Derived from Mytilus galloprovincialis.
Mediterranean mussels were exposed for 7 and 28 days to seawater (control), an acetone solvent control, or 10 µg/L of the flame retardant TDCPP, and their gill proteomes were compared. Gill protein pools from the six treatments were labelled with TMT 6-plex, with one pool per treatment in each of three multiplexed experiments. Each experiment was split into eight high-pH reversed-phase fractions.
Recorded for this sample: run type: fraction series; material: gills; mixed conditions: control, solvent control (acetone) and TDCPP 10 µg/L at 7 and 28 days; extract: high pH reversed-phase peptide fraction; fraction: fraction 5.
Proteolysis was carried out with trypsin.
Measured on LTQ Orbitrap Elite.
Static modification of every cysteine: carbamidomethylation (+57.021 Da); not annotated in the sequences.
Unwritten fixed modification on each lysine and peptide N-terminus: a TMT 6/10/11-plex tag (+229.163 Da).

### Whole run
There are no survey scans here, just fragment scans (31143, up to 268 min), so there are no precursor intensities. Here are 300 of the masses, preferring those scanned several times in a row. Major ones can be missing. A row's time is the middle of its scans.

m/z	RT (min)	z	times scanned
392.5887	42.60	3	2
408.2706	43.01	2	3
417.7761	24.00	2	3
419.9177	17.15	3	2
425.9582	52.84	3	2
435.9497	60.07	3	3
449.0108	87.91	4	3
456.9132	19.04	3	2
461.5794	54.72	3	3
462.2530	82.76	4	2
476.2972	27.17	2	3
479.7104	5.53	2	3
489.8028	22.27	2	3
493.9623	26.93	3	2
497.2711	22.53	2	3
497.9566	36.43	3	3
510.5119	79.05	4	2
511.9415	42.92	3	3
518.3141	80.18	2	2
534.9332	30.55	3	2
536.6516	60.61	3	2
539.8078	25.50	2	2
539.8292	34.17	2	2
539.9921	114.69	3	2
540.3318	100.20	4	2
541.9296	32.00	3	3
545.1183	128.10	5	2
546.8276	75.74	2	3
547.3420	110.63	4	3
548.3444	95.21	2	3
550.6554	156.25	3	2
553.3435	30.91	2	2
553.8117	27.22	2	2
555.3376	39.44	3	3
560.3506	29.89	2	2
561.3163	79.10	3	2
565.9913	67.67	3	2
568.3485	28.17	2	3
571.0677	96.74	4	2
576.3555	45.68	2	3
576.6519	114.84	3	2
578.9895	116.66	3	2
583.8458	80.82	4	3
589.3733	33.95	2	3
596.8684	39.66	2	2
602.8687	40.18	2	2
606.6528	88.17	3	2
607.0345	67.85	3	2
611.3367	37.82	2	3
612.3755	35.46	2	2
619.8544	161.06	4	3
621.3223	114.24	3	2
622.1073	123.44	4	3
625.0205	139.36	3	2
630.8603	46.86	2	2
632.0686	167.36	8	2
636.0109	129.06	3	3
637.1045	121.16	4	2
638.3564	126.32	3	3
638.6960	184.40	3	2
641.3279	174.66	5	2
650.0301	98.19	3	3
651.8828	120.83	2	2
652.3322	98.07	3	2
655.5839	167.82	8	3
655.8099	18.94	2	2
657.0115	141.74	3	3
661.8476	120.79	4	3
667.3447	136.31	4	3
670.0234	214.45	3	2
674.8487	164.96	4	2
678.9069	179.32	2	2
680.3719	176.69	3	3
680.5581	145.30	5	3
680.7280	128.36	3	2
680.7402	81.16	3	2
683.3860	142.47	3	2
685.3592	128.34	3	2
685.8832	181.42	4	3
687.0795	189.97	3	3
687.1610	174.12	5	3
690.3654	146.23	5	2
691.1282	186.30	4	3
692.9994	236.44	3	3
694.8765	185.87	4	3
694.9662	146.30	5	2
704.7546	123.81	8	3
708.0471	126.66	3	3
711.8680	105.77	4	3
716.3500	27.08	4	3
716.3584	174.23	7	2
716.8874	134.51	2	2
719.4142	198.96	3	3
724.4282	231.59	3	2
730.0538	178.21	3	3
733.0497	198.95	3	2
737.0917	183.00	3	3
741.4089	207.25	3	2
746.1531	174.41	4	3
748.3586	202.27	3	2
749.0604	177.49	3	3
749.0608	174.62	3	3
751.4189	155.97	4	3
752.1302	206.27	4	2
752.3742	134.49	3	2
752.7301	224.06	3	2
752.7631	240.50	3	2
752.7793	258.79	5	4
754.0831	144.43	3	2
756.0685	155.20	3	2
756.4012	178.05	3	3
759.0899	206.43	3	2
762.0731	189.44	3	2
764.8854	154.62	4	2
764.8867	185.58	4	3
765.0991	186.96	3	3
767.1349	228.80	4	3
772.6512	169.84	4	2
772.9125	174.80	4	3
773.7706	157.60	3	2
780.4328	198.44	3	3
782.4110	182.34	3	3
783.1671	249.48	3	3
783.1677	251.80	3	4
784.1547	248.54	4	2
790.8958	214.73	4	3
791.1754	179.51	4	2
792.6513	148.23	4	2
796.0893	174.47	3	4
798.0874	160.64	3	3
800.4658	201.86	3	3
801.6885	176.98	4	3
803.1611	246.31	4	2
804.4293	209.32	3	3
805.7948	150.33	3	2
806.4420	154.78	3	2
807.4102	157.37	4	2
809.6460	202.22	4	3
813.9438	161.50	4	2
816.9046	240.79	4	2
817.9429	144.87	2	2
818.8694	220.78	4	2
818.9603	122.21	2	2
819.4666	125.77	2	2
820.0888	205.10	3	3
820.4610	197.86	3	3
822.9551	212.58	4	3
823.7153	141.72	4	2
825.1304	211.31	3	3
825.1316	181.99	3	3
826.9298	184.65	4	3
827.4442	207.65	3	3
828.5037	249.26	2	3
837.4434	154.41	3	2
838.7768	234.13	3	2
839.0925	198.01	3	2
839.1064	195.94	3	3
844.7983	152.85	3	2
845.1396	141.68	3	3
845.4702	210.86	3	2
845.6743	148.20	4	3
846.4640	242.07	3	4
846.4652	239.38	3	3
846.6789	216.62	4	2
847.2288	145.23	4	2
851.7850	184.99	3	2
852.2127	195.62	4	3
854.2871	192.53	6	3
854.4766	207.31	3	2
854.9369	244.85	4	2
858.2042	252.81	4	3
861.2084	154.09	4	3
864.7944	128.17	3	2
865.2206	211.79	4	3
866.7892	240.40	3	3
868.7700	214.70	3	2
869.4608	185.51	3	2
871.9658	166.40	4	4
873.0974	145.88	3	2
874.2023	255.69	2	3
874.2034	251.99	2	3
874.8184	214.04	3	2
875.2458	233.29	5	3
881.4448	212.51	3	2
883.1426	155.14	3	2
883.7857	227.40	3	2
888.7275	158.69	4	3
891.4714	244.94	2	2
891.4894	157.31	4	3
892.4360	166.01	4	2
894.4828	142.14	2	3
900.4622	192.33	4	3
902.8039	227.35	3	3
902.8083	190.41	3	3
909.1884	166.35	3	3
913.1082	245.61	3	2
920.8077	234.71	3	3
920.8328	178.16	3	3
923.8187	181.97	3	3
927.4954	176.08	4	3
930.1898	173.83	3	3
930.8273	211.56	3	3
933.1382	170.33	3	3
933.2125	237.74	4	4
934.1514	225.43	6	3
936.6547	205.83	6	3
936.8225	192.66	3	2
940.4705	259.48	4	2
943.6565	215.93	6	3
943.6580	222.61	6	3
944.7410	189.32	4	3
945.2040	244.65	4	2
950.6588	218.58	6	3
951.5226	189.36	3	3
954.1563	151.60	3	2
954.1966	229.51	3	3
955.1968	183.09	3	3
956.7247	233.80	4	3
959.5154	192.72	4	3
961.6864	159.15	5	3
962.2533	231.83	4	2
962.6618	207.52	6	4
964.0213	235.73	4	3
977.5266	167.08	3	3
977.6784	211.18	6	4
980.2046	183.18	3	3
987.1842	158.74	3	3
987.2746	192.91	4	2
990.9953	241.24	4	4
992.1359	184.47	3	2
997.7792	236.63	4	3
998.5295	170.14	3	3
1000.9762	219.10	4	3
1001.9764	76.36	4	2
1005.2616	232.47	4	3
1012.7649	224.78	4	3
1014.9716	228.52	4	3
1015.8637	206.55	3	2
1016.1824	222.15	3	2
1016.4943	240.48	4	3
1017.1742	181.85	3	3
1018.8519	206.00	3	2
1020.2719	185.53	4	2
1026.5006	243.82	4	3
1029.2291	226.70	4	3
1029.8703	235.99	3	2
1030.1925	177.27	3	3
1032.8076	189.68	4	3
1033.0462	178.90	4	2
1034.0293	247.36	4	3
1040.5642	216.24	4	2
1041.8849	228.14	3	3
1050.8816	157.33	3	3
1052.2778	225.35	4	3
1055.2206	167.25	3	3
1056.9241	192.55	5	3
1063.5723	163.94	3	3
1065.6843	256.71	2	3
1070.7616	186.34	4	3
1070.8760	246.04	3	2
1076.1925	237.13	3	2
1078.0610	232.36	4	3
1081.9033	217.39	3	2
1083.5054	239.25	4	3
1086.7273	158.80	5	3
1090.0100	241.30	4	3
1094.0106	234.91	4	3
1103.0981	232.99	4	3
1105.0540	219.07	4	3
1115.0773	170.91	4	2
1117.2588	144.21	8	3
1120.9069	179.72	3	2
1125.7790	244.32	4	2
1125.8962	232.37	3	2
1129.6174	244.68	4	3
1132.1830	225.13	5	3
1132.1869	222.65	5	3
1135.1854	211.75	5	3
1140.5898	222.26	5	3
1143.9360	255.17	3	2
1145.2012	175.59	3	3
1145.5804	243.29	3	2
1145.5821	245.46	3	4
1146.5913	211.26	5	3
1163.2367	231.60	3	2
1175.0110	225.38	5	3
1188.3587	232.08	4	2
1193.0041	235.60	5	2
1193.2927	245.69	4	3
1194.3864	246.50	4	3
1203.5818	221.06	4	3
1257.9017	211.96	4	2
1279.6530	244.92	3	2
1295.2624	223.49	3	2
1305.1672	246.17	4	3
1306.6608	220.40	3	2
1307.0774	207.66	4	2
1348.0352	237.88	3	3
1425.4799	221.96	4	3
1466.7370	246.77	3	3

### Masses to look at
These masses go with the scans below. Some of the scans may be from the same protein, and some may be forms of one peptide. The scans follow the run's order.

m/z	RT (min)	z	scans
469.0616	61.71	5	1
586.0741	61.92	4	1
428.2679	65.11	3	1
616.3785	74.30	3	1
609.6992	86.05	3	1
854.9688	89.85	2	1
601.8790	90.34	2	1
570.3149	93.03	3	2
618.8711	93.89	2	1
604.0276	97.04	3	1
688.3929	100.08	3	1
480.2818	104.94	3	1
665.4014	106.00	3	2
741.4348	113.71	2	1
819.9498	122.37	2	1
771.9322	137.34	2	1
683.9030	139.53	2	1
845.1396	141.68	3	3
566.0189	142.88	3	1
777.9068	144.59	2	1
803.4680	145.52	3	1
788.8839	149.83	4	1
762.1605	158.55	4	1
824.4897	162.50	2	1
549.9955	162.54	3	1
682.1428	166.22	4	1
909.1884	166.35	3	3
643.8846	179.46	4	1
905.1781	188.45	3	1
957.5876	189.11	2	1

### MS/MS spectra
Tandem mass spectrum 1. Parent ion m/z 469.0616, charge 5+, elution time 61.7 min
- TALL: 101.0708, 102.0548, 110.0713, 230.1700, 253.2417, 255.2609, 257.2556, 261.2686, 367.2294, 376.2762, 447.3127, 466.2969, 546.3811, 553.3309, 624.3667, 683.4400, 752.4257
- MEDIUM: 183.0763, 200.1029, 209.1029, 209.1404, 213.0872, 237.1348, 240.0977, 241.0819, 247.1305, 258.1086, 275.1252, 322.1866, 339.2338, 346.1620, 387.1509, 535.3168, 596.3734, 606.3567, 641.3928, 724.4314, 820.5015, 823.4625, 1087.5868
Ion assignments: 376.2762 [y1], 447.3127 [y2], 546.3811 [y3], 683.4400 [y4], 820.5015 [y5], 367.2294 [b1], 466.2969 [b2], 553.3309 [b3], 624.3667 [b4], 752.4257 [b5], 823.4625 [b6], 535.3168 [b3-18], 606.3567 [b4-18], 339.2338 [a1], 596.3734 [a4], 724.4314 [a5], 200.1029 [int(AQ)], 209.1029 [int(AH)], 209.1404 [int(HV-28)], 237.1348 [int(HV)], 240.0977 [int(QE-18)], 247.1305 [int(HH-28)], 258.1086 [int(QE)], 275.1252 [int(HH)], 322.1866 [int(LAH)], 346.1620 [int(AHH)], 387.1509 [int(QEE)], 101.0708 [imm Q], 102.0548 [imm E], 110.0713 [imm H], 230.1700 [whole tag]
Best hit: HVSAQAQEEQLAHHVAK (secure)
From: UDP-N-acetylglucosamine diphosphorylase (MGAL_10B049153, A0A8B6DNN5)

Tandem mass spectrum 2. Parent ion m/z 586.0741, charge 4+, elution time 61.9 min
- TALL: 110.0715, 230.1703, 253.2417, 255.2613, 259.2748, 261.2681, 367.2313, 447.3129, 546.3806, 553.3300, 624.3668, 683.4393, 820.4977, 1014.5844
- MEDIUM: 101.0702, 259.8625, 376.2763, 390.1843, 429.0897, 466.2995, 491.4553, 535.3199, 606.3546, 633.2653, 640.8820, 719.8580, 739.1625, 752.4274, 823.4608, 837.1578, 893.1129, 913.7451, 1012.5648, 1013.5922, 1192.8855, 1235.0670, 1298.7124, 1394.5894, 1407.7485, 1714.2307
The same neutral mass as scan 1, in a different charge state and at about the same time. The peaks in common include that scan's b4, b5, b6, y1, y2, y3, y4 and y5.
Ion assignments: 376.2763 [y1], 447.3129 [y2], 546.3806 [y3], 683.4393 [y4], 820.4977 [y5], 367.2313 [b1], 466.2995 [b2], 553.3300 [b3], 624.3668 [b4], 752.4274 [b5], 823.4608 [b6], 535.3199 [b3-18], 606.3546 [b4-18], 101.0702 [imm Q], 110.0715 [imm H], 230.1703 [whole tag]
Best hit: HVSAQAQEEQLAHHVAK (secure)
From: UDP-N-acetylglucosamine diphosphorylase (MGAL_10B049153, A0A8B6DNN5)

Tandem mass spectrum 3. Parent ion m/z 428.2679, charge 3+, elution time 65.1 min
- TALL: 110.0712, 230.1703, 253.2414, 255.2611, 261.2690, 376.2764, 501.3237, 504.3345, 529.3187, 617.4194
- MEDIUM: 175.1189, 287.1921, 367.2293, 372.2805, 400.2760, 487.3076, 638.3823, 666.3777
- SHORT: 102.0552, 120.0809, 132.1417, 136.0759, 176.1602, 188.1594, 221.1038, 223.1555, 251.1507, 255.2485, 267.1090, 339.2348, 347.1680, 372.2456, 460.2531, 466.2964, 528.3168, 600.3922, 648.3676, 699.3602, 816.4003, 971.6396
Ion assignments: 376.2764 [y1], 504.3345 [y2], 617.4194 [y3], 287.1921 [b1], 400.2760 [b2], 529.3187 [b3], 666.3777 [b4], 487.3076 [y2-17], 600.3922 [y3-17], 648.3676 [b4-18], 372.2805 [a2], 501.3237 [a3], 638.3823 [a4], 223.1555 [int(HL-28)], 251.1507 [int(HL)], 267.1090 [int(EH)], 102.0552 [imm E], 110.0712 [imm H], 230.1703 [whole tag]
Best hit: GLEHLQK (secure)
From: VWFA domain-containing protein (MGAL_10B018349, A0A8B6BZC7)

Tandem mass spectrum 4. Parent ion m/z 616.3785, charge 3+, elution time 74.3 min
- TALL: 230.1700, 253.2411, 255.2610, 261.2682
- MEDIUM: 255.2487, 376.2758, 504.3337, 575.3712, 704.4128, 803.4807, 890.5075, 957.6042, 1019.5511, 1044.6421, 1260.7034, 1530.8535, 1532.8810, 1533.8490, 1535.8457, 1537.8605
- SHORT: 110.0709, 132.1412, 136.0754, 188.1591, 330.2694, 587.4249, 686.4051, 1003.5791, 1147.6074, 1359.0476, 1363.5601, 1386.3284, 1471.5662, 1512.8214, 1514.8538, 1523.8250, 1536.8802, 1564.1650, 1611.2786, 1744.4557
Ion assignments: 376.2758 [y1], 504.3337 [y2], 575.3712 [y3], 704.4128 [y4], 803.4807 [y5], 890.5075 [y6], 1019.5511 [y7], 1147.6074 [y8], 1260.7034 [y9], 587.4249 [b1], 957.6042 [b4], 1044.6421 [b5], 686.4051 [y4-18], 230.1700 [whole tag]
Best hit: KLQESVEAQK (secure)
From: Spectrin beta (MGAL_10B013997, A0A8B6ERW8)

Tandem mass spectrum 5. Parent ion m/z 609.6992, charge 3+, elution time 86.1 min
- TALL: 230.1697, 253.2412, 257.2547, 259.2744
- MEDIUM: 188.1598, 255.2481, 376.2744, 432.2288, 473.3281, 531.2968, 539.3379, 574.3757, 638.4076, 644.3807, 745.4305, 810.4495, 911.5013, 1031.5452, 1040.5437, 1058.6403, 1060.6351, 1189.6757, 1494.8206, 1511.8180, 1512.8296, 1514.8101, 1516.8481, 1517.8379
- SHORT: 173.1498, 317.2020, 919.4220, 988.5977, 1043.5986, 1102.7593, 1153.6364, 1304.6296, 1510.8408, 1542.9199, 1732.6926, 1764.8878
Ion assignments: 376.2744 [y1], 539.3379 [y2], 638.4076 [y3], 810.4495 [y5], 911.5013 [y6], 1040.5437 [y7], 1153.6364 [y8], 317.2020 [b1], 1189.6757 [b7], 230.1697 [whole tag]
Best hit: SKLETGDVYK (probable)
From: Switch-associated protein 70 (MGAL_10B037953, A0A8B6D599)

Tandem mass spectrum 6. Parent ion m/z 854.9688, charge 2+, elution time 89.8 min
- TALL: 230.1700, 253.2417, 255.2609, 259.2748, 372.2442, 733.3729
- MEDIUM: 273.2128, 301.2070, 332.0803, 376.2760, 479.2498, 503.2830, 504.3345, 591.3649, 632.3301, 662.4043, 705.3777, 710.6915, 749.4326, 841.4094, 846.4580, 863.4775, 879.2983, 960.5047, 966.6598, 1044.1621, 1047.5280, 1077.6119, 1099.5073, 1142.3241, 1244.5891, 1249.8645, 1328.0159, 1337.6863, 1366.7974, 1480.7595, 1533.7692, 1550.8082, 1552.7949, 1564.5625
Ion assignments: 376.2760 [y1], 504.3345 [y2], 591.3649 [y3], 662.4043 [y4], 749.4326 [y5], 863.4775 [y6], 1077.6119 [y8], 1337.6863 [y10], 301.2070 [b1], 372.2442 [b2], 503.2830 [b3], 632.3301 [b4], 733.3729 [b5], 846.4580 [b6], 960.5047 [b7], 1047.5280 [b8], 273.2128 [a1], 705.3777 [a5], 230.1700 [whole tag]
Best hit: AAMETINSASQK (uncertain); or AAMETLNSASQK (uncertain)
From: UDP-N-acetylglucosamine diphosphorylase (MGAL_10B049153, A0A8B6DNN5)

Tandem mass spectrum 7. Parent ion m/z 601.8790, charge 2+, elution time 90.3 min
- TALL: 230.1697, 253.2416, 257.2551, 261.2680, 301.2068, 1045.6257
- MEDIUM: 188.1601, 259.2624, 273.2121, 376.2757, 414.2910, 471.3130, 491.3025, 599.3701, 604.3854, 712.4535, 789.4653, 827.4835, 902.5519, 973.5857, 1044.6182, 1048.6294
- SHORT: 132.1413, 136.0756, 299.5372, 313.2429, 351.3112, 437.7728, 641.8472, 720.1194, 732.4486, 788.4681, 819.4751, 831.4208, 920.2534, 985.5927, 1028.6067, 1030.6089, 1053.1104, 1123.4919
Ion assignments: 376.2757 [y1], 491.3025 [y2], 604.3854 [y3], 732.4486 [y4], 789.4653 [y5], 902.5519 [y6], 301.2068 [b1], 414.2910 [b2], 471.3130 [b3], 599.3701 [b4], 712.4535 [b5], 827.4835 [b6], 273.2121 [a1], 230.1697 [whole tag]
Best hit: AIGQLDK (uncertain); or ALGQLDK (uncertain)
From: Spectrin beta (MGAL_10B013997, A0A8B6ERW8)

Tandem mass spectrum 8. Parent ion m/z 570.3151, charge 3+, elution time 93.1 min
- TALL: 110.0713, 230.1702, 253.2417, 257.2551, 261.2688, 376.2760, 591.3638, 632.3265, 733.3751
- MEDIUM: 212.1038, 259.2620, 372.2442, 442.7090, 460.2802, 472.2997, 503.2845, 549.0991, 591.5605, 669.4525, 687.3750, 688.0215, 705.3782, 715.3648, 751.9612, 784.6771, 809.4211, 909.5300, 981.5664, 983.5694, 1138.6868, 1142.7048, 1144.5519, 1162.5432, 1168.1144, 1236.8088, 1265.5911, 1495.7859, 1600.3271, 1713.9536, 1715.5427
Ion assignments: 376.2760 [y1], 591.3638 [y3], 372.2442 [b2], 503.2845 [b3], 632.3265 [b4], 733.3751 [b5], 715.3648 [b5-18], 705.3782 [a5], 230.1702 [whole tag]
Best hit: AAMETINSASQK (uncertain); or AAMETLNSASQK (uncertain)
From: UDP-N-acetylglucosamine diphosphorylase (MGAL_10B049153, A0A8B6DNN5)

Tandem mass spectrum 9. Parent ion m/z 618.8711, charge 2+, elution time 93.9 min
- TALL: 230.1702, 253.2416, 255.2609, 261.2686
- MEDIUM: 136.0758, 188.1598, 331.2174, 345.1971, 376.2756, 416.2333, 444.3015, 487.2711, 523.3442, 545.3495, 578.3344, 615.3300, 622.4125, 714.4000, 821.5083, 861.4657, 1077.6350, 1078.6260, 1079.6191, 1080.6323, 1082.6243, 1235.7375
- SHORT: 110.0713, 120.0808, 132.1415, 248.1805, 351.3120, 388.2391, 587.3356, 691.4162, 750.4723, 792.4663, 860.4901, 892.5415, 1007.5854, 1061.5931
Ion assignments: 376.2756 [y1], 523.3442 [y2], 622.4125 [y3], 750.4723 [y4], 821.5083 [y5], 892.5415 [y6], 345.1971 [b1], 416.2333 [b2], 487.2711 [b3], 615.3300 [b4], 714.4000 [b5], 861.4657 [b6], 388.2391 [a2], 587.3356 [a4], 120.0808 [imm F], 230.1702 [whole tag]
Best hit: DAAQVFK (secure)
From: Spectrin beta (MGAL_10B013997, A0A8B6ERW8)

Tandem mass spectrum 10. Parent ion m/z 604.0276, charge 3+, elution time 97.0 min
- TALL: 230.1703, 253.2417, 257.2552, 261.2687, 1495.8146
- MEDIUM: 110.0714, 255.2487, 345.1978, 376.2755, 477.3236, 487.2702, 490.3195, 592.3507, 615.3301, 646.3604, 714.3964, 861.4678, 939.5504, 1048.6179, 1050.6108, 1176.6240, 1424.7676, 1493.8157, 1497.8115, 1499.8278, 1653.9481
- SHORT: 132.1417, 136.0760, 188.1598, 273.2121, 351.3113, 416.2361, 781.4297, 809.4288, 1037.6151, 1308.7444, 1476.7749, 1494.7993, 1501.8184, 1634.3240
Relative to scan 9, the neutral mass is about 573.33 Da heavier. Shared peaks include scan 9's b1, b2, b3, b4, b5, b6 and y1.
Ion assignments: 376.2755 [y1], 477.3236 [y2], 592.3507 [y3], 345.1978 [b1], 416.2361 [b2], 487.2702 [b3], 615.3301 [b4], 714.3964 [b5], 861.4678 [b6], 230.1703 [whole tag]
Best hit: DAAQVFKDTK (secure)
From: Spectrin beta (MGAL_10B013997, A0A8B6ERW8)

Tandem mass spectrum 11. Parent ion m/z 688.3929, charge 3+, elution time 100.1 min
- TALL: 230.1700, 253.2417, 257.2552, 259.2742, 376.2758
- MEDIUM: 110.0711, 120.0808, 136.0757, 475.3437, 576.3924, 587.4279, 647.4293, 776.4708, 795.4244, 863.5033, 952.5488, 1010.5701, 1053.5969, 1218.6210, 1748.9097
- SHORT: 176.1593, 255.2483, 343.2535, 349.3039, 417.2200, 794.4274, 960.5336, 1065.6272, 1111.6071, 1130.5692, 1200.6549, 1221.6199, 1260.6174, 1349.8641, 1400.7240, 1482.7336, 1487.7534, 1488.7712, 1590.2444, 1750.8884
Ion assignments: 376.2758 [y1], 475.3437 [y2], 576.3924 [y3], 647.4293 [y4], 776.4708 [y5], 863.5033 [y6], 1010.5701 [y7], 587.4279 [b1], 952.5488 [b4], 1053.5969 [b5], 1200.6549 [b6], 120.0808 [imm F], 136.0757 [imm Y], 230.1700 [whole tag]
Best hit: KYSDTFSEATVK (secure)
From: a variant or close relative of Switch-associated protein 70 (MGAL_10B037953, A0A8B6D599)

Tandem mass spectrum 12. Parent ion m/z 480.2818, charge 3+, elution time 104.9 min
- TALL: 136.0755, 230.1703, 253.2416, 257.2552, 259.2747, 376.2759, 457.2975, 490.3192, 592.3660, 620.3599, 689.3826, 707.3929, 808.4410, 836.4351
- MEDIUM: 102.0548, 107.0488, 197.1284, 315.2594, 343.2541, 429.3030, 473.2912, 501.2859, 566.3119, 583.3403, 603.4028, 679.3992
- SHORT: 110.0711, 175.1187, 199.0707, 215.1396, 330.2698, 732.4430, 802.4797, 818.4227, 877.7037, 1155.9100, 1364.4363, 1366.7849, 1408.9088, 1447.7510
Ion assignments: 376.2759 [y1], 490.3192 [y2], 603.4028 [y3], 732.4430 [y4], 343.2541 [b1], 457.2975 [b2], 620.3599 [b3], 707.3929 [b4], 836.4351 [b5], 473.2912 [y2-17], 689.3826 [b4-18], 818.4227 [b5-18], 315.2594 [a1], 429.3030 [a2], 592.3660 [a3], 679.3992 [a4], 808.4410 [a5], 102.0548 [imm E], 136.0755 [imm Y], 230.1703 [whole tag]
Best hit: LNYSEINK (secure)
From: UDP-N-acetylglucosamine diphosphorylase (MGAL_10B049153, A0A8B6DNN5)

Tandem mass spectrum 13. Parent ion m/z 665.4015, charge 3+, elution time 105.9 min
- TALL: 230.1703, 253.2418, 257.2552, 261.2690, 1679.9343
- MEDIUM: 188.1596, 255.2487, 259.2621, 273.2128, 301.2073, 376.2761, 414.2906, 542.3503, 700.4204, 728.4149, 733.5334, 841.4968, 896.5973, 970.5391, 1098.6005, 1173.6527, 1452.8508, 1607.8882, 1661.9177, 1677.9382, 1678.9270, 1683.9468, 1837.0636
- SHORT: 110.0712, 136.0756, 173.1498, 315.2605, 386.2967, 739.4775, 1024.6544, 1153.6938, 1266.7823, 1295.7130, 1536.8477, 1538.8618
Ion assignments: 376.2761 [y1], 733.5334 [y2], 896.5973 [y3], 1024.6544 [y4], 1153.6938 [y5], 1266.7823 [y6], 1452.8508 [y8], 301.2073 [b1], 414.2906 [b2], 542.3503 [b3], 728.4149 [b5], 841.4968 [b6], 970.5391 [b7], 1098.6005 [b8], 273.2128 [a1], 386.2967 [a2], 700.4204 [a5], 136.0756 [imm Y], 230.1703 [whole tag]
Best hit: AIQGELEQYKK (secure)
From: Spectrin beta (MGAL_10B013997, A0A8B6ERW8)

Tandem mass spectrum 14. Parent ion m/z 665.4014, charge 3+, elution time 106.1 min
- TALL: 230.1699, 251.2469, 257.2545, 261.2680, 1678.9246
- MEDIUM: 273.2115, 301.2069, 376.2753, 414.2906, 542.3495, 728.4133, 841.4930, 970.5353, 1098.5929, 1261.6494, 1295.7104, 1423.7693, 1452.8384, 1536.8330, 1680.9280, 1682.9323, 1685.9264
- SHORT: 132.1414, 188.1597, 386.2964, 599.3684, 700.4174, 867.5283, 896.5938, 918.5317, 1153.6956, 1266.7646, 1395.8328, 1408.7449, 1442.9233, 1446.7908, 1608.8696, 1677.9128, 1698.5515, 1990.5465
The same precursor as scan 13 and at about the same time. Recurring here: that scan's b6, b7, b8, y1, y3, y5, y6 and y8.
Ion assignments: 376.2753 [y1], 896.5938 [y3], 1153.6956 [y5], 1266.7646 [y6], 1395.8328 [y7], 1452.8384 [y8], 301.2069 [b1], 414.2906 [b2], 542.3495 [b3], 599.3684 [b4], 728.4133 [b5], 841.4930 [b6], 970.5353 [b7], 1098.5929 [b8], 1261.6494 [b9], 273.2115 [a1], 386.2964 [a2], 700.4174 [a5], 230.1699 [whole tag]
Best hit: AIQGELEQYKK (secure)
From: Spectrin beta (MGAL_10B013997, A0A8B6ERW8)

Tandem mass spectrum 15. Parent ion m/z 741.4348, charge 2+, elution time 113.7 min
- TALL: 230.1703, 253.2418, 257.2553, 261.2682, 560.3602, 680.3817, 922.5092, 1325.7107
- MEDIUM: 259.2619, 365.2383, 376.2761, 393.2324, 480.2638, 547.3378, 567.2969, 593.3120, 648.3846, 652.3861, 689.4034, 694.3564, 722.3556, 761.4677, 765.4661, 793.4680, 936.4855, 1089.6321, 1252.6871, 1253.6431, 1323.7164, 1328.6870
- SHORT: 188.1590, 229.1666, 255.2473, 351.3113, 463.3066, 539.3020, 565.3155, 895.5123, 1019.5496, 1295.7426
Ion assignments: 376.2761 [y1], 463.3066 [y2], 560.3602 [y3], 689.4034 [y4], 1089.6321 [y8], 393.2324 [b1], 480.2638 [b2], 567.2969 [b3], 680.3817 [b4], 793.4680 [b5], 922.5092 [b6], 1019.5496 [b7], 365.2383 [a1], 539.3020 [a3], 652.3861 [a4], 765.4661 [a5], 230.1703 [whole tag]
Best hit: YSSLIEPSK (secure)
From: Spectrin beta (MGAL_10B013997, A0A8B6ERW8)

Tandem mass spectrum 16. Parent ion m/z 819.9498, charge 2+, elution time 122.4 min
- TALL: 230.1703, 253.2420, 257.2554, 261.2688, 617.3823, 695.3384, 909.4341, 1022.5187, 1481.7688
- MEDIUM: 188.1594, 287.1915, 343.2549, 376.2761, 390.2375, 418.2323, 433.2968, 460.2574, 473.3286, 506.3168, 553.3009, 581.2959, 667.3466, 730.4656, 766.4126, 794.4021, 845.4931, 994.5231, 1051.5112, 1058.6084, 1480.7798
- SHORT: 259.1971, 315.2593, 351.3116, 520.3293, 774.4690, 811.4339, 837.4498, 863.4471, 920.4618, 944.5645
Ion assignments: 376.2761 [y1], 433.2968 [y2], 520.3293 [y3], 617.3823 [y4], 730.4656 [y5], 845.4931 [y6], 944.5645 [y7], 1058.6084 [y8], 287.1915 [b1], 418.2323 [b2], 581.2959 [b3], 695.3384 [b4], 794.4021 [b5], 909.4341 [b6], 1022.5187 [b7], 259.1971 [a1], 390.2375 [a2], 553.3009 [a3], 667.3466 [a4], 766.4126 [a5], 994.5231 [a7], 811.4339 [parent-17^2], 230.1703 [whole tag]
Best hit: GMYNVDLPSGK (secure)
From: UDP-N-acetylglucosamine diphosphorylase (MGAL_10B049153, A0A8B6DNN5)

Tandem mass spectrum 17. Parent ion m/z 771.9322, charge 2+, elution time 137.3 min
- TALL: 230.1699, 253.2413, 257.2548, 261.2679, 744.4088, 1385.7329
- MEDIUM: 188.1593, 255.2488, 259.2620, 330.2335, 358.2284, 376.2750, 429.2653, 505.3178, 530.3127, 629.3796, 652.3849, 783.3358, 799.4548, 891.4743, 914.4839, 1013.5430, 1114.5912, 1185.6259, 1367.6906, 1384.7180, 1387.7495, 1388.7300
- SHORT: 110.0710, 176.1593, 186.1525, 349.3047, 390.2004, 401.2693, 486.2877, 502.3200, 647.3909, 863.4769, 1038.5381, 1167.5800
Ion assignments: 376.2750 [y1], 505.3178 [y2], 652.3849 [y3], 799.4548 [y4], 914.4839 [y5], 1013.5430 [y6], 1114.5912 [y7], 1185.6259 [y8], 358.2284 [b1], 429.2653 [b2], 530.3127 [b3], 629.3796 [b4], 744.4088 [b5], 891.4743 [b6], 1038.5381 [b7], 1167.5800 [b8], 330.2335 [a1], 401.2693 [a2], 502.3200 [a3], 863.4769 [a6], 230.1699 [whole tag]
Best hit: QATVDFFEK (secure)
From: UDP-N-acetylglucosamine diphosphorylase (MGAL_10B049153, A0A8B6DNN5)

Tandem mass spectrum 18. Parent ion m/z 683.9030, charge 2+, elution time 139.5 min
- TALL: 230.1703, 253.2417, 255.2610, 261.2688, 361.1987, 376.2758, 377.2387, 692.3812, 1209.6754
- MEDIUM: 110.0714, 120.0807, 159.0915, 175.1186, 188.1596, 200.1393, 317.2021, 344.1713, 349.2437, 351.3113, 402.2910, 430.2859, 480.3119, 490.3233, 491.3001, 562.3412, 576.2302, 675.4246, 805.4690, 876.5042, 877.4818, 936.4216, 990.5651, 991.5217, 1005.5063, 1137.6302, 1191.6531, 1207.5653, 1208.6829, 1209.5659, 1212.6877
Ion assignments: 376.2758 [y1], 491.3001 [y2], 562.3412 [y3], 675.4246 [y4], 877.4818 [y6], 990.5651 [y7], 377.2387 [b1], 490.3233 [b2], 692.3812 [b4], 805.4690 [b5], 876.5042 [b6], 991.5217 [b7], 349.2437 [a1], 120.0807 [imm F], 230.1703 [whole tag]
Best hit: FISDLADK (secure)
From: Spectrin beta (MGAL_10B013997, A0A8B6ERW8)

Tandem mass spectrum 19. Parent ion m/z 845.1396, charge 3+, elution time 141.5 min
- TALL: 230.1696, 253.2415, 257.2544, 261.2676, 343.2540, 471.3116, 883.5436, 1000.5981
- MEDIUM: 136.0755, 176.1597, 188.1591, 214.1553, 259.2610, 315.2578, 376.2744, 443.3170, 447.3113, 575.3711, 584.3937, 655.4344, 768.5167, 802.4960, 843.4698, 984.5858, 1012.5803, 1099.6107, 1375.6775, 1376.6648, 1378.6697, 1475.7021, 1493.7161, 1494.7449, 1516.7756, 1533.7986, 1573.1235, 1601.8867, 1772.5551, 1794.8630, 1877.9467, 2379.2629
Ion assignments: 376.2744 [y1], 447.3113 [y2], 575.3711 [y3], 802.4960 [y5], 1000.5981 [y7], 343.2540 [b1], 471.3116 [b2], 584.3937 [b3], 655.4344 [b4], 768.5167 [b5], 883.5436 [b6], 1012.5803 [b7], 1099.6107 [b8], 1533.7986 [b11], 1516.7756 [b11-17], 315.2578 [a1], 443.3170 [a2], 984.5858 [a7], 136.0755 [imm Y], 230.1696 [whole tag]
Best hit: LQIALDESYRDPTNLQAK (secure)
From: Spectrin beta (MGAL_10B013997, A0A8B6ERW8)

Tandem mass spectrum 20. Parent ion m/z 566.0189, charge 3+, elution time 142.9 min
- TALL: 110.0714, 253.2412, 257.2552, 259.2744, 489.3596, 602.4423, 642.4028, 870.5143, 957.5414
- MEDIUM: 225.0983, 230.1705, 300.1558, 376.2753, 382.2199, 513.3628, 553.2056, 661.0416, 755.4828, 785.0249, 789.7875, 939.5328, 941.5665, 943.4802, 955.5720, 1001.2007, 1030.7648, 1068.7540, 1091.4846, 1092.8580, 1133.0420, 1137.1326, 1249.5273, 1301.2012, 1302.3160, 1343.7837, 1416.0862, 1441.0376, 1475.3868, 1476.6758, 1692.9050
Ion assignments: 376.2753 [y1], 489.3596 [y2], 602.4423 [y3], 941.5665 [y6], 513.3628 [b3], 642.4028 [b4], 755.4828 [b5], 870.5143 [b6], 957.5414 [b7], 939.5328 [b7-18], 225.0983 [int(SH)], 300.1558 [int(VAE)], 110.0714 [imm H], 230.1705 [whole tag]
Best hit: LVAELDSHILK (secure)
From: Mitochondria-eating protein (MGAL_10B062570, A0A8B6BF25)

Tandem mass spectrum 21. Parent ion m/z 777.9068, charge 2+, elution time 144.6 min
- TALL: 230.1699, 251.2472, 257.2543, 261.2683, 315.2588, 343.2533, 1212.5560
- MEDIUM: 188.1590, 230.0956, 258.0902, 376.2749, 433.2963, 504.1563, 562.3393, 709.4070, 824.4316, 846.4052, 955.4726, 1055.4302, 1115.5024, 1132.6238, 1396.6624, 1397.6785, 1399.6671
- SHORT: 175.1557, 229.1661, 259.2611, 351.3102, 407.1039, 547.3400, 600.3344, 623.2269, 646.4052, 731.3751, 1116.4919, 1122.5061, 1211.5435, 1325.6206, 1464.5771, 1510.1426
Ion assignments: 376.2749 [y1], 433.2963 [y2], 562.3393 [y3], 709.4070 [y4], 824.4316 [y5], 955.4726 [y6], 1115.5024 [y7], 1212.5560 [y8], 343.2533 [b1], 600.3344 [b3], 731.3751 [b4], 846.4052 [b5], 1122.5061 [b7], 315.2588 [a1], 407.1039 [int(CMD)], 504.1563 [int(PCMD)], 230.1699 [whole tag]
Best hit: LPCMDFEGK (secure)
From: UDP-N-acetylglucosamine diphosphorylase (MGAL_10B049153, A0A8B6DNN5)

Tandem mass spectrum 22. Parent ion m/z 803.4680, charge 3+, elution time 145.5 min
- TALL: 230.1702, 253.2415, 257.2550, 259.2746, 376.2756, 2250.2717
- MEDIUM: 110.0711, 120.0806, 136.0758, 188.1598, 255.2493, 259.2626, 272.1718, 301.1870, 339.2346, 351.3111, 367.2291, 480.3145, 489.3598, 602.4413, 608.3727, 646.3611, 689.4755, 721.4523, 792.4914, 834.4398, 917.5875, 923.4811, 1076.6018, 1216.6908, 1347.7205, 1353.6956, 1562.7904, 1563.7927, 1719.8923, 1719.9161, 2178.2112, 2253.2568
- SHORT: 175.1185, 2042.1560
Ion assignments: 376.2756 [y1], 489.3598 [y2], 602.4413 [y3], 689.4755 [y4], 917.5875 [y6], 1347.7205 [y10], 2042.1560 [y16], 367.2291 [b1], 480.3145 [b2], 608.3727 [b3], 721.4523 [b4], 792.4914 [b5], 1719.9161 [b13], 1216.6908 [b9-17], 339.2346 [a1], 110.0711 [imm H], 230.1702 [whole tag]
Best hit: HLQLAIRGDEELDSLIK (secure)
From: Histone H2A (A0A1L6KTI3)

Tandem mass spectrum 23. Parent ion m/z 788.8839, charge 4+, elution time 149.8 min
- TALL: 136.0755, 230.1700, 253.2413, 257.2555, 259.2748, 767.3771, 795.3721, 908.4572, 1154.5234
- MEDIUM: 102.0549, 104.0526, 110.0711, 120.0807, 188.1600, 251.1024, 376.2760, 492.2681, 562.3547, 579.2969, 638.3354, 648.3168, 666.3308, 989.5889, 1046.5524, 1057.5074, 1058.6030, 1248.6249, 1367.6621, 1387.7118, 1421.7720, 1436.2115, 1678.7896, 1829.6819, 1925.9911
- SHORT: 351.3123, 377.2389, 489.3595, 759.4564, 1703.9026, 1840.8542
Ion assignments: 376.2760 [y1], 562.3547 [y2], 1057.5074 [y12^2], 377.2389 [b1], 492.2681 [b2], 579.2969 [b3], 666.3308 [b4], 795.3721 [b5], 908.4572 [b6], 1154.5234 [b8], 648.3168 [b4-18], 638.3354 [a4], 767.3771 [a5], 102.0549 [imm E], 104.0526 [imm M], 110.0711 [imm H], 120.0807 [imm F], 136.0755 [imm Y], 230.1700 [whole tag]
Best hit: FDSSELMDYEYDEENHKWK (secure)
From: Uncharacterized protein (MGAL_10B080421, A0A8B6HF91)

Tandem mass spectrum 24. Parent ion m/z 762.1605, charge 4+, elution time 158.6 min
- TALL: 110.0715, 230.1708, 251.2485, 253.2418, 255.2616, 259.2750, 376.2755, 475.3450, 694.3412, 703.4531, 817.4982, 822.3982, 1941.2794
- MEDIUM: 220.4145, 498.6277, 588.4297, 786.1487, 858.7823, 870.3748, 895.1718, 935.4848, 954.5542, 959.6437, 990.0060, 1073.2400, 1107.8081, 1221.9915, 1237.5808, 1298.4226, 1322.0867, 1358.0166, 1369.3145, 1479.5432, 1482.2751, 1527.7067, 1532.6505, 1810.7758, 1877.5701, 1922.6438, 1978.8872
Ion assignments: 376.2755 [y1], 475.3450 [y2], 588.4297 [y3], 703.4531 [y4], 817.4982 [y5], 954.5542 [y6], 694.3412 [b3], 822.3982 [b4], 935.4848 [b5], 990.0060 [b12^2], 110.0715 [imm H], 230.1708 [whole tag]
Best hit: YWDQLADDEKQQLHNDLVK (secure)
From: UDP-N-acetylglucosamine diphosphorylase (MGAL_10B049153, A0A8B6DNN5)

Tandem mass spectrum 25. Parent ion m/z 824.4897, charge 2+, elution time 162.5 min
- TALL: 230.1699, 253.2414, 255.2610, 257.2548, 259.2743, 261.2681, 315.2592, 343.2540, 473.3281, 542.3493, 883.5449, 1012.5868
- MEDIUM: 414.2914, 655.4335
Ion assignments: 473.3281 [y2], 343.2540 [b1], 414.2914 [b2], 542.3493 [b3], 655.4335 [b4], 883.5449 [b6], 1012.5868 [b7], 315.2592 [a1], 230.1699 [whole tag]
Best hit: IAQLLDEYPK (secure)
From: 60S acidic ribosomal protein P0 (p0, B6ZCB2)

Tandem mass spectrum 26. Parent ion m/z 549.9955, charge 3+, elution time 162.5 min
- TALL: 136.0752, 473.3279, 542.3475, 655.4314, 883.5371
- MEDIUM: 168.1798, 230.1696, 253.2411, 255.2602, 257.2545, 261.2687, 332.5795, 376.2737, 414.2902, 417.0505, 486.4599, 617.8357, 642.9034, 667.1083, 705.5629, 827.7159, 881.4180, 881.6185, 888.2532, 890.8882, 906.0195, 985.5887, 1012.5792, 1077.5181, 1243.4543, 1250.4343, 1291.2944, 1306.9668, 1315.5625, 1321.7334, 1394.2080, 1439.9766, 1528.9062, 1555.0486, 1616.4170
Same neutral mass as scan 25, in a different charge state and at about the same time. Recurring here: scan 25's b2, b3, b4, b6, b7 and y2.
Ion assignments: 376.2737 [y1], 473.3279 [y2], 617.8357 [y8^2], 414.2902 [b2], 542.3475 [b3], 655.4314 [b4], 883.5371 [b6], 1012.5792 [b7], 136.0752 [imm Y], 230.1696 [whole tag]
Best hit: IAQLLDEYPK (secure)
From: 60S acidic ribosomal protein P0 (p0, B6ZCB2)

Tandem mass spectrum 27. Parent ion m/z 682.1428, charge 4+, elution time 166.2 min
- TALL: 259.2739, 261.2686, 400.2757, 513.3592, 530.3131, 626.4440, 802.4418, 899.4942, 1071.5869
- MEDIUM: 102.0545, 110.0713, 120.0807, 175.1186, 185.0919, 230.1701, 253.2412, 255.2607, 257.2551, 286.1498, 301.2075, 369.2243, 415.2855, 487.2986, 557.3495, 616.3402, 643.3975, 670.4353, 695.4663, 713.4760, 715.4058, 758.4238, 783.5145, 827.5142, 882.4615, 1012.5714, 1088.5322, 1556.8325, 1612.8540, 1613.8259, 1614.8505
Ion assignments: 175.1186 [y1], 487.2986 [y4], 616.3402 [y5], 715.4058 [y6], 802.4418 [y7], 899.4942 [y8], 1012.5714 [y9], 301.2075 [b1], 400.2757 [b2], 513.3592 [b3], 626.4440 [b4], 713.4760 [b5], 827.5142 [b6], 1071.5869 [b8], 286.1498 [y2-17], 882.4615 [y8-17], 695.4663 [b5-18], 185.0919 [int(PS)], 415.2855 [int(GK)], 530.3131 [int(GKD)], 643.3975 [int(DLGK)], 102.0545 [imm E], 230.1701 [whole tag]
Best hit: AVLLSNEDLGKDLPSVEALQR (secure)
From: Spectrin beta (MGAL_10B013997, A0A8B6ERW8)

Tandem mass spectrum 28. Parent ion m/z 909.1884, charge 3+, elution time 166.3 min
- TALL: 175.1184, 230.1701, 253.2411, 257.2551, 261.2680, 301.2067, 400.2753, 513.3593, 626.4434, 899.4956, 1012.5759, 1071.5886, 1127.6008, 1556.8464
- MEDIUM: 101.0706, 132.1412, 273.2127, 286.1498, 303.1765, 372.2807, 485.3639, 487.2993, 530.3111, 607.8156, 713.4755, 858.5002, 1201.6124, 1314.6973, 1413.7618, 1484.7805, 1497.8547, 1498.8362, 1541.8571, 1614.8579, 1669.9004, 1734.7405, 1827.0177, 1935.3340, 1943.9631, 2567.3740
The same neutral mass as scan 27, at another charge and at about the same time. The peaks in common include that scan's b3, b4, b5, b8, y1, y4, y8 and y9.
Ion assignments: 175.1184 [y1], 303.1765 [y2], 487.2993 [y4], 899.4956 [y8], 1012.5759 [y9], 1127.6008 [y10], 301.2067 [b1], 400.2753 [b2], 513.3593 [b3], 626.4434 [b4], 713.4755 [b5], 1071.5886 [b8], 286.1498 [y2-17], 273.2127 [a1], 372.2807 [a2], 485.3639 [a3], 530.3111 [int(GKD)], 101.0706 [imm Q], 230.1701 [whole tag]
Best hit: AVLLSNEDLGKDLPSVEALQR (secure)
From: Spectrin beta (MGAL_10B013997, A0A8B6ERW8)

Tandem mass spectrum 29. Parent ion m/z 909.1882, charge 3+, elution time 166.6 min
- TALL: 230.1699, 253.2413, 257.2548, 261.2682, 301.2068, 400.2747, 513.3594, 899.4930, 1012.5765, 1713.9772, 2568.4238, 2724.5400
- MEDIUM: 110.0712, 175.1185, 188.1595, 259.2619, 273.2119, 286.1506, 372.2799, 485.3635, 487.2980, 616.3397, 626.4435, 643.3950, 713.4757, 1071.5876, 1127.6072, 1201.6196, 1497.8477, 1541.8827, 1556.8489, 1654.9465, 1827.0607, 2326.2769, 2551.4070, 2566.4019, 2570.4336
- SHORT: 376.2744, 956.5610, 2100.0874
The same precursor as scan 28 and at about the same time. The peaks in common include scan 28's b4, b5, b8, y1, y4, y8, y9 and y10.
Ion assignments: 175.1185 [y1], 487.2980 [y4], 616.3397 [y5], 899.4930 [y8], 1012.5765 [y9], 1127.6072 [y10], 1541.8827 [y12], 2326.2769 [y19], 301.2068 [b1], 400.2747 [b2], 513.3594 [b3], 626.4435 [b4], 713.4757 [b5], 956.5610 [b7], 1071.5876 [b8], 1713.9772 [b12], 1827.0607 [b13], 286.1506 [y2-17], 273.2119 [a1], 372.2799 [a2], 485.3635 [a3], 643.3950 [int(DLGK)], 230.1699 [whole tag]
Best hit: AVLLSNEDLGKDLPSVEALQR (secure)
From: Spectrin beta (MGAL_10B013997, A0A8B6ERW8)

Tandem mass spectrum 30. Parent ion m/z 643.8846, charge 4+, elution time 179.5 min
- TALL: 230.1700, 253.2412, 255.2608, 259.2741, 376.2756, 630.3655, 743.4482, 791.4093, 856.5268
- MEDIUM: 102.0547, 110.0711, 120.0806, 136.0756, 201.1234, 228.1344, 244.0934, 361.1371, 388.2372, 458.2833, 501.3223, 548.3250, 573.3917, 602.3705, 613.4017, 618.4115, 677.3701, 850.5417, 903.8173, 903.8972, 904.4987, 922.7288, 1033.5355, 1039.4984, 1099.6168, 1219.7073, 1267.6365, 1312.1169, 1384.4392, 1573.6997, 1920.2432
Ion assignments: 376.2756 [y1], 548.3250 [y3], 677.3701 [y4], 388.2372 [b2], 501.3223 [b3], 630.3655 [b4], 743.4482 [b5], 856.5268 [b6], 1099.6168 [b8], 602.3705 [a4], 228.1344 [int(LN)], 244.0934 [int(NE)], 102.0547 [imm E], 230.1700 [whole tag]
Best hit: GTIEILNEVNLIKEGDK (secure)
From: 60S acidic ribosomal protein P0 (p0, B6ZCB2)

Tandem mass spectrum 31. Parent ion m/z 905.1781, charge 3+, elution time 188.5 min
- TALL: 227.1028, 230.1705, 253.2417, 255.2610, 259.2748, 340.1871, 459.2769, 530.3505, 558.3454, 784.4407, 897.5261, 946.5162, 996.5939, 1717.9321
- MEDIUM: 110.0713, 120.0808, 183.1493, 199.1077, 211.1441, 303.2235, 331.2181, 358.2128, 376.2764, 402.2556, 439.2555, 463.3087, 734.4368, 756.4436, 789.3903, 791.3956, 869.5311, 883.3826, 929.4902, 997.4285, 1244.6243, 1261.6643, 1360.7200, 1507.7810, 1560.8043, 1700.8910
Ion assignments: 376.2764 [y1], 463.3087 [y2], 734.4368 [y4], 946.5162 [y6], 1261.6643 [y9], 1360.7200 [y10], 1717.9321 [y13], 331.2181 [b1], 402.2556 [b2], 459.2769 [b3], 558.3454 [b4], 784.4407 [b6], 897.5261 [b7], 996.5939 [b8], 929.4902 [y6-17], 1244.6243 [y9-17], 303.2235 [a1], 530.3505 [a4], 756.4436 [a6], 869.5311 [a7], 183.1493 [int(PL-28)], 199.1077 [int(PE-28)], 211.1441 [int(PL)], 227.1028 [int(PE)], 340.1871 [int(PEL)], 358.2128 [int(PLF)], 439.2555 [int(VPEL)], 120.0808 [imm F], 230.1705 [whole tag]
Best hit: TAGVPELVPLFVTVDPDRDSK (secure)
From: Protein SCO1/2 (MGAL_10B071548, A0A8B6FNK2)

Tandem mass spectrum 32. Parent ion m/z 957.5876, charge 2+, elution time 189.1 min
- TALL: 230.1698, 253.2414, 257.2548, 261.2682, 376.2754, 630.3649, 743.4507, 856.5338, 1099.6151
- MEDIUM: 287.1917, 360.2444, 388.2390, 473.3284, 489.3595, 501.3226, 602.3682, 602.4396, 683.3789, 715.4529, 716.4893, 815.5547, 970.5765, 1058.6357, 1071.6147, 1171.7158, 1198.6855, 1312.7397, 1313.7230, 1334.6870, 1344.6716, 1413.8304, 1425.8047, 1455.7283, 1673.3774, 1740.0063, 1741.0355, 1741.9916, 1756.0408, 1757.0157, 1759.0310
Relative to scan 30, this peptide measures about 658.35 Da lighter. Recurring here: that scan's b2, b3, b4, b5, b6, b8 and y1.
Ion assignments: 376.2754 [y1], 489.3595 [y2], 602.4396 [y3], 716.4893 [y4], 815.5547 [y5], 1058.6357 [y7], 1171.7158 [y8], 287.1917 [b1], 388.2390 [b2], 501.3226 [b3], 630.3649 [b4], 743.4507 [b5], 856.5338 [b6], 970.5765 [b7], 1099.6151 [b8], 1198.6855 [b9], 1312.7397 [b10], 1425.8047 [b11], 360.2444 [a2], 473.3284 [a3], 602.3682 [a4], 715.4529 [a5], 230.1698 [whole tag]
Best hit: GTIEILNEVNLIK (secure)
From: 60S acidic ribosomal protein P0 (p0, B6ZCB2)

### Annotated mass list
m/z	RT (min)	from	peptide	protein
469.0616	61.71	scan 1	HVSAQAQEEQLAHHVAK	UDP-N-acetylglucosamine diphosphorylase (A0A8B6DNN5)
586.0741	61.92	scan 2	HVSAQAQEEQLAHHVAK	UDP-N-acetylglucosamine diphosphorylase (A0A8B6DNN5)
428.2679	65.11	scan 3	GLEHLQK	VWFA domain-containing protein (A0A8B6BZC7)
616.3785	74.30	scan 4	KLQESVEAQK	Spectrin beta (A0A8B6ERW8)
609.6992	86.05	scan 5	SKLETGDVYK	Switch-associated protein 70 (A0A8B6D599)
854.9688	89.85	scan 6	AAMETINSASQK (I or L uncertain)	UDP-N-acetylglucosamine diphosphorylase (A0A8B6DNN5)
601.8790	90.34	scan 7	AIGQLDK (I or L uncertain)	Spectrin beta (A0A8B6ERW8)
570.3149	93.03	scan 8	AAMETINSASQK (I or L uncertain)	UDP-N-acetylglucosamine diphosphorylase (A0A8B6DNN5)
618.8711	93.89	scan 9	DAAQVFK	Spectrin beta (A0A8B6ERW8)
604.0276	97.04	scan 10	DAAQVFKDTK	Spectrin beta (A0A8B6ERW8)
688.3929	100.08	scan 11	KYSDTFSEATVK	a variant or close relative of Switch-associated protein 70 (A0A8B6D599)
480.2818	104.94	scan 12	LNYSEINK	UDP-N-acetylglucosamine diphosphorylase (A0A8B6DNN5)
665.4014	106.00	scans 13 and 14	AIQGELEQYKK	Spectrin beta (A0A8B6ERW8)
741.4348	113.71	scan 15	YSSLIEPSK	Spectrin beta (A0A8B6ERW8)
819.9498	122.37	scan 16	GMYNVDLPSGK	UDP-N-acetylglucosamine diphosphorylase (A0A8B6DNN5)
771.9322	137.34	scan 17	QATVDFFEK	UDP-N-acetylglucosamine diphosphorylase (A0A8B6DNN5)
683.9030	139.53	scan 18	FISDLADK	Spectrin beta (A0A8B6ERW8)
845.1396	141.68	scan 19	LQIALDESYRDPTNLQAK	Spectrin beta (A0A8B6ERW8)
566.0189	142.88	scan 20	LVAELDSHILK	Mitochondria-eating protein (A0A8B6BF25)
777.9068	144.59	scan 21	LPCMDFEGK	UDP-N-acetylglucosamine diphosphorylase (A0A8B6DNN5)
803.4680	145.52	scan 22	HLQLAIRGDEELDSLIK	Histone H2A (A0A1L6KTI3)
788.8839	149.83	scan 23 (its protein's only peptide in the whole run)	FDSSELMDYEYDEENHKWK	Uncharacterized protein (A0A8B6HF91) (rests on one peptide)
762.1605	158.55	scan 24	YWDQLADDEKQQLHNDLVK	UDP-N-acetylglucosamine diphosphorylase (A0A8B6DNN5)
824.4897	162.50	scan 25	IAQLLDEYPK	60S acidic ribosomal protein P0 (B6ZCB2)
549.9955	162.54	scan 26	IAQLLDEYPK	60S acidic ribosomal protein P0 (B6ZCB2)
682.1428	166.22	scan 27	AVLLSNEDLGKDLPSVEALQR	Spectrin beta (A0A8B6ERW8)
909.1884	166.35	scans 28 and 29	AVLLSNEDLGKDLPSVEALQR	Spectrin beta (A0A8B6ERW8)
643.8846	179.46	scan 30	GTIEILNEVNLIKEGDK	60S acidic ribosomal protein P0 (B6ZCB2)
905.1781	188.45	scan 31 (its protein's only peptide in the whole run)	TAGVPELVPLFVTVDPDRDSK	Protein SCO1/2 (A0A8B6FNK2) (rests on one peptide)
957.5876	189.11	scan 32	GTIEILNEVNLIK	60S acidic ribosomal protein P0 (B6ZCB2)

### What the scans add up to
- Scans 1, 2, 6, 8, 12, 16, 17, 21 and 24: 7 peptides of UDP-N-acetylglucosamine diphosphorylase (MGAL_10B049153, A0A8B6DNN5). These scans cover residues 21-47, 51-62, 122-132, 171-179, 198-206 and 349-365 of its 519 residues.
- Scans 4, 7, 9, 10, 13, 14, 15, 18, 19, 27, 28 and 29: 9 peptides of Spectrin beta (MGAL_10B013997, A0A8B6ERW8). These scans cover residues 555-562, 587-597, 623-643, 789-795, 941-958, 1087-1096, 1114-1122 and 1233-1242 of its 1383 residues.
- Scans 5 and 11: 2 peptides of Switch-associated protein 70 (MGAL_10B037953, A0A8B6D599) or of its close relatives.
- Scans 25, 26, 30 and 32: 3 peptides of 60S acidic ribosomal protein P0 (p0, B6ZCB2). These scans cover residues 17-26 and 150-166 of its 315 residues.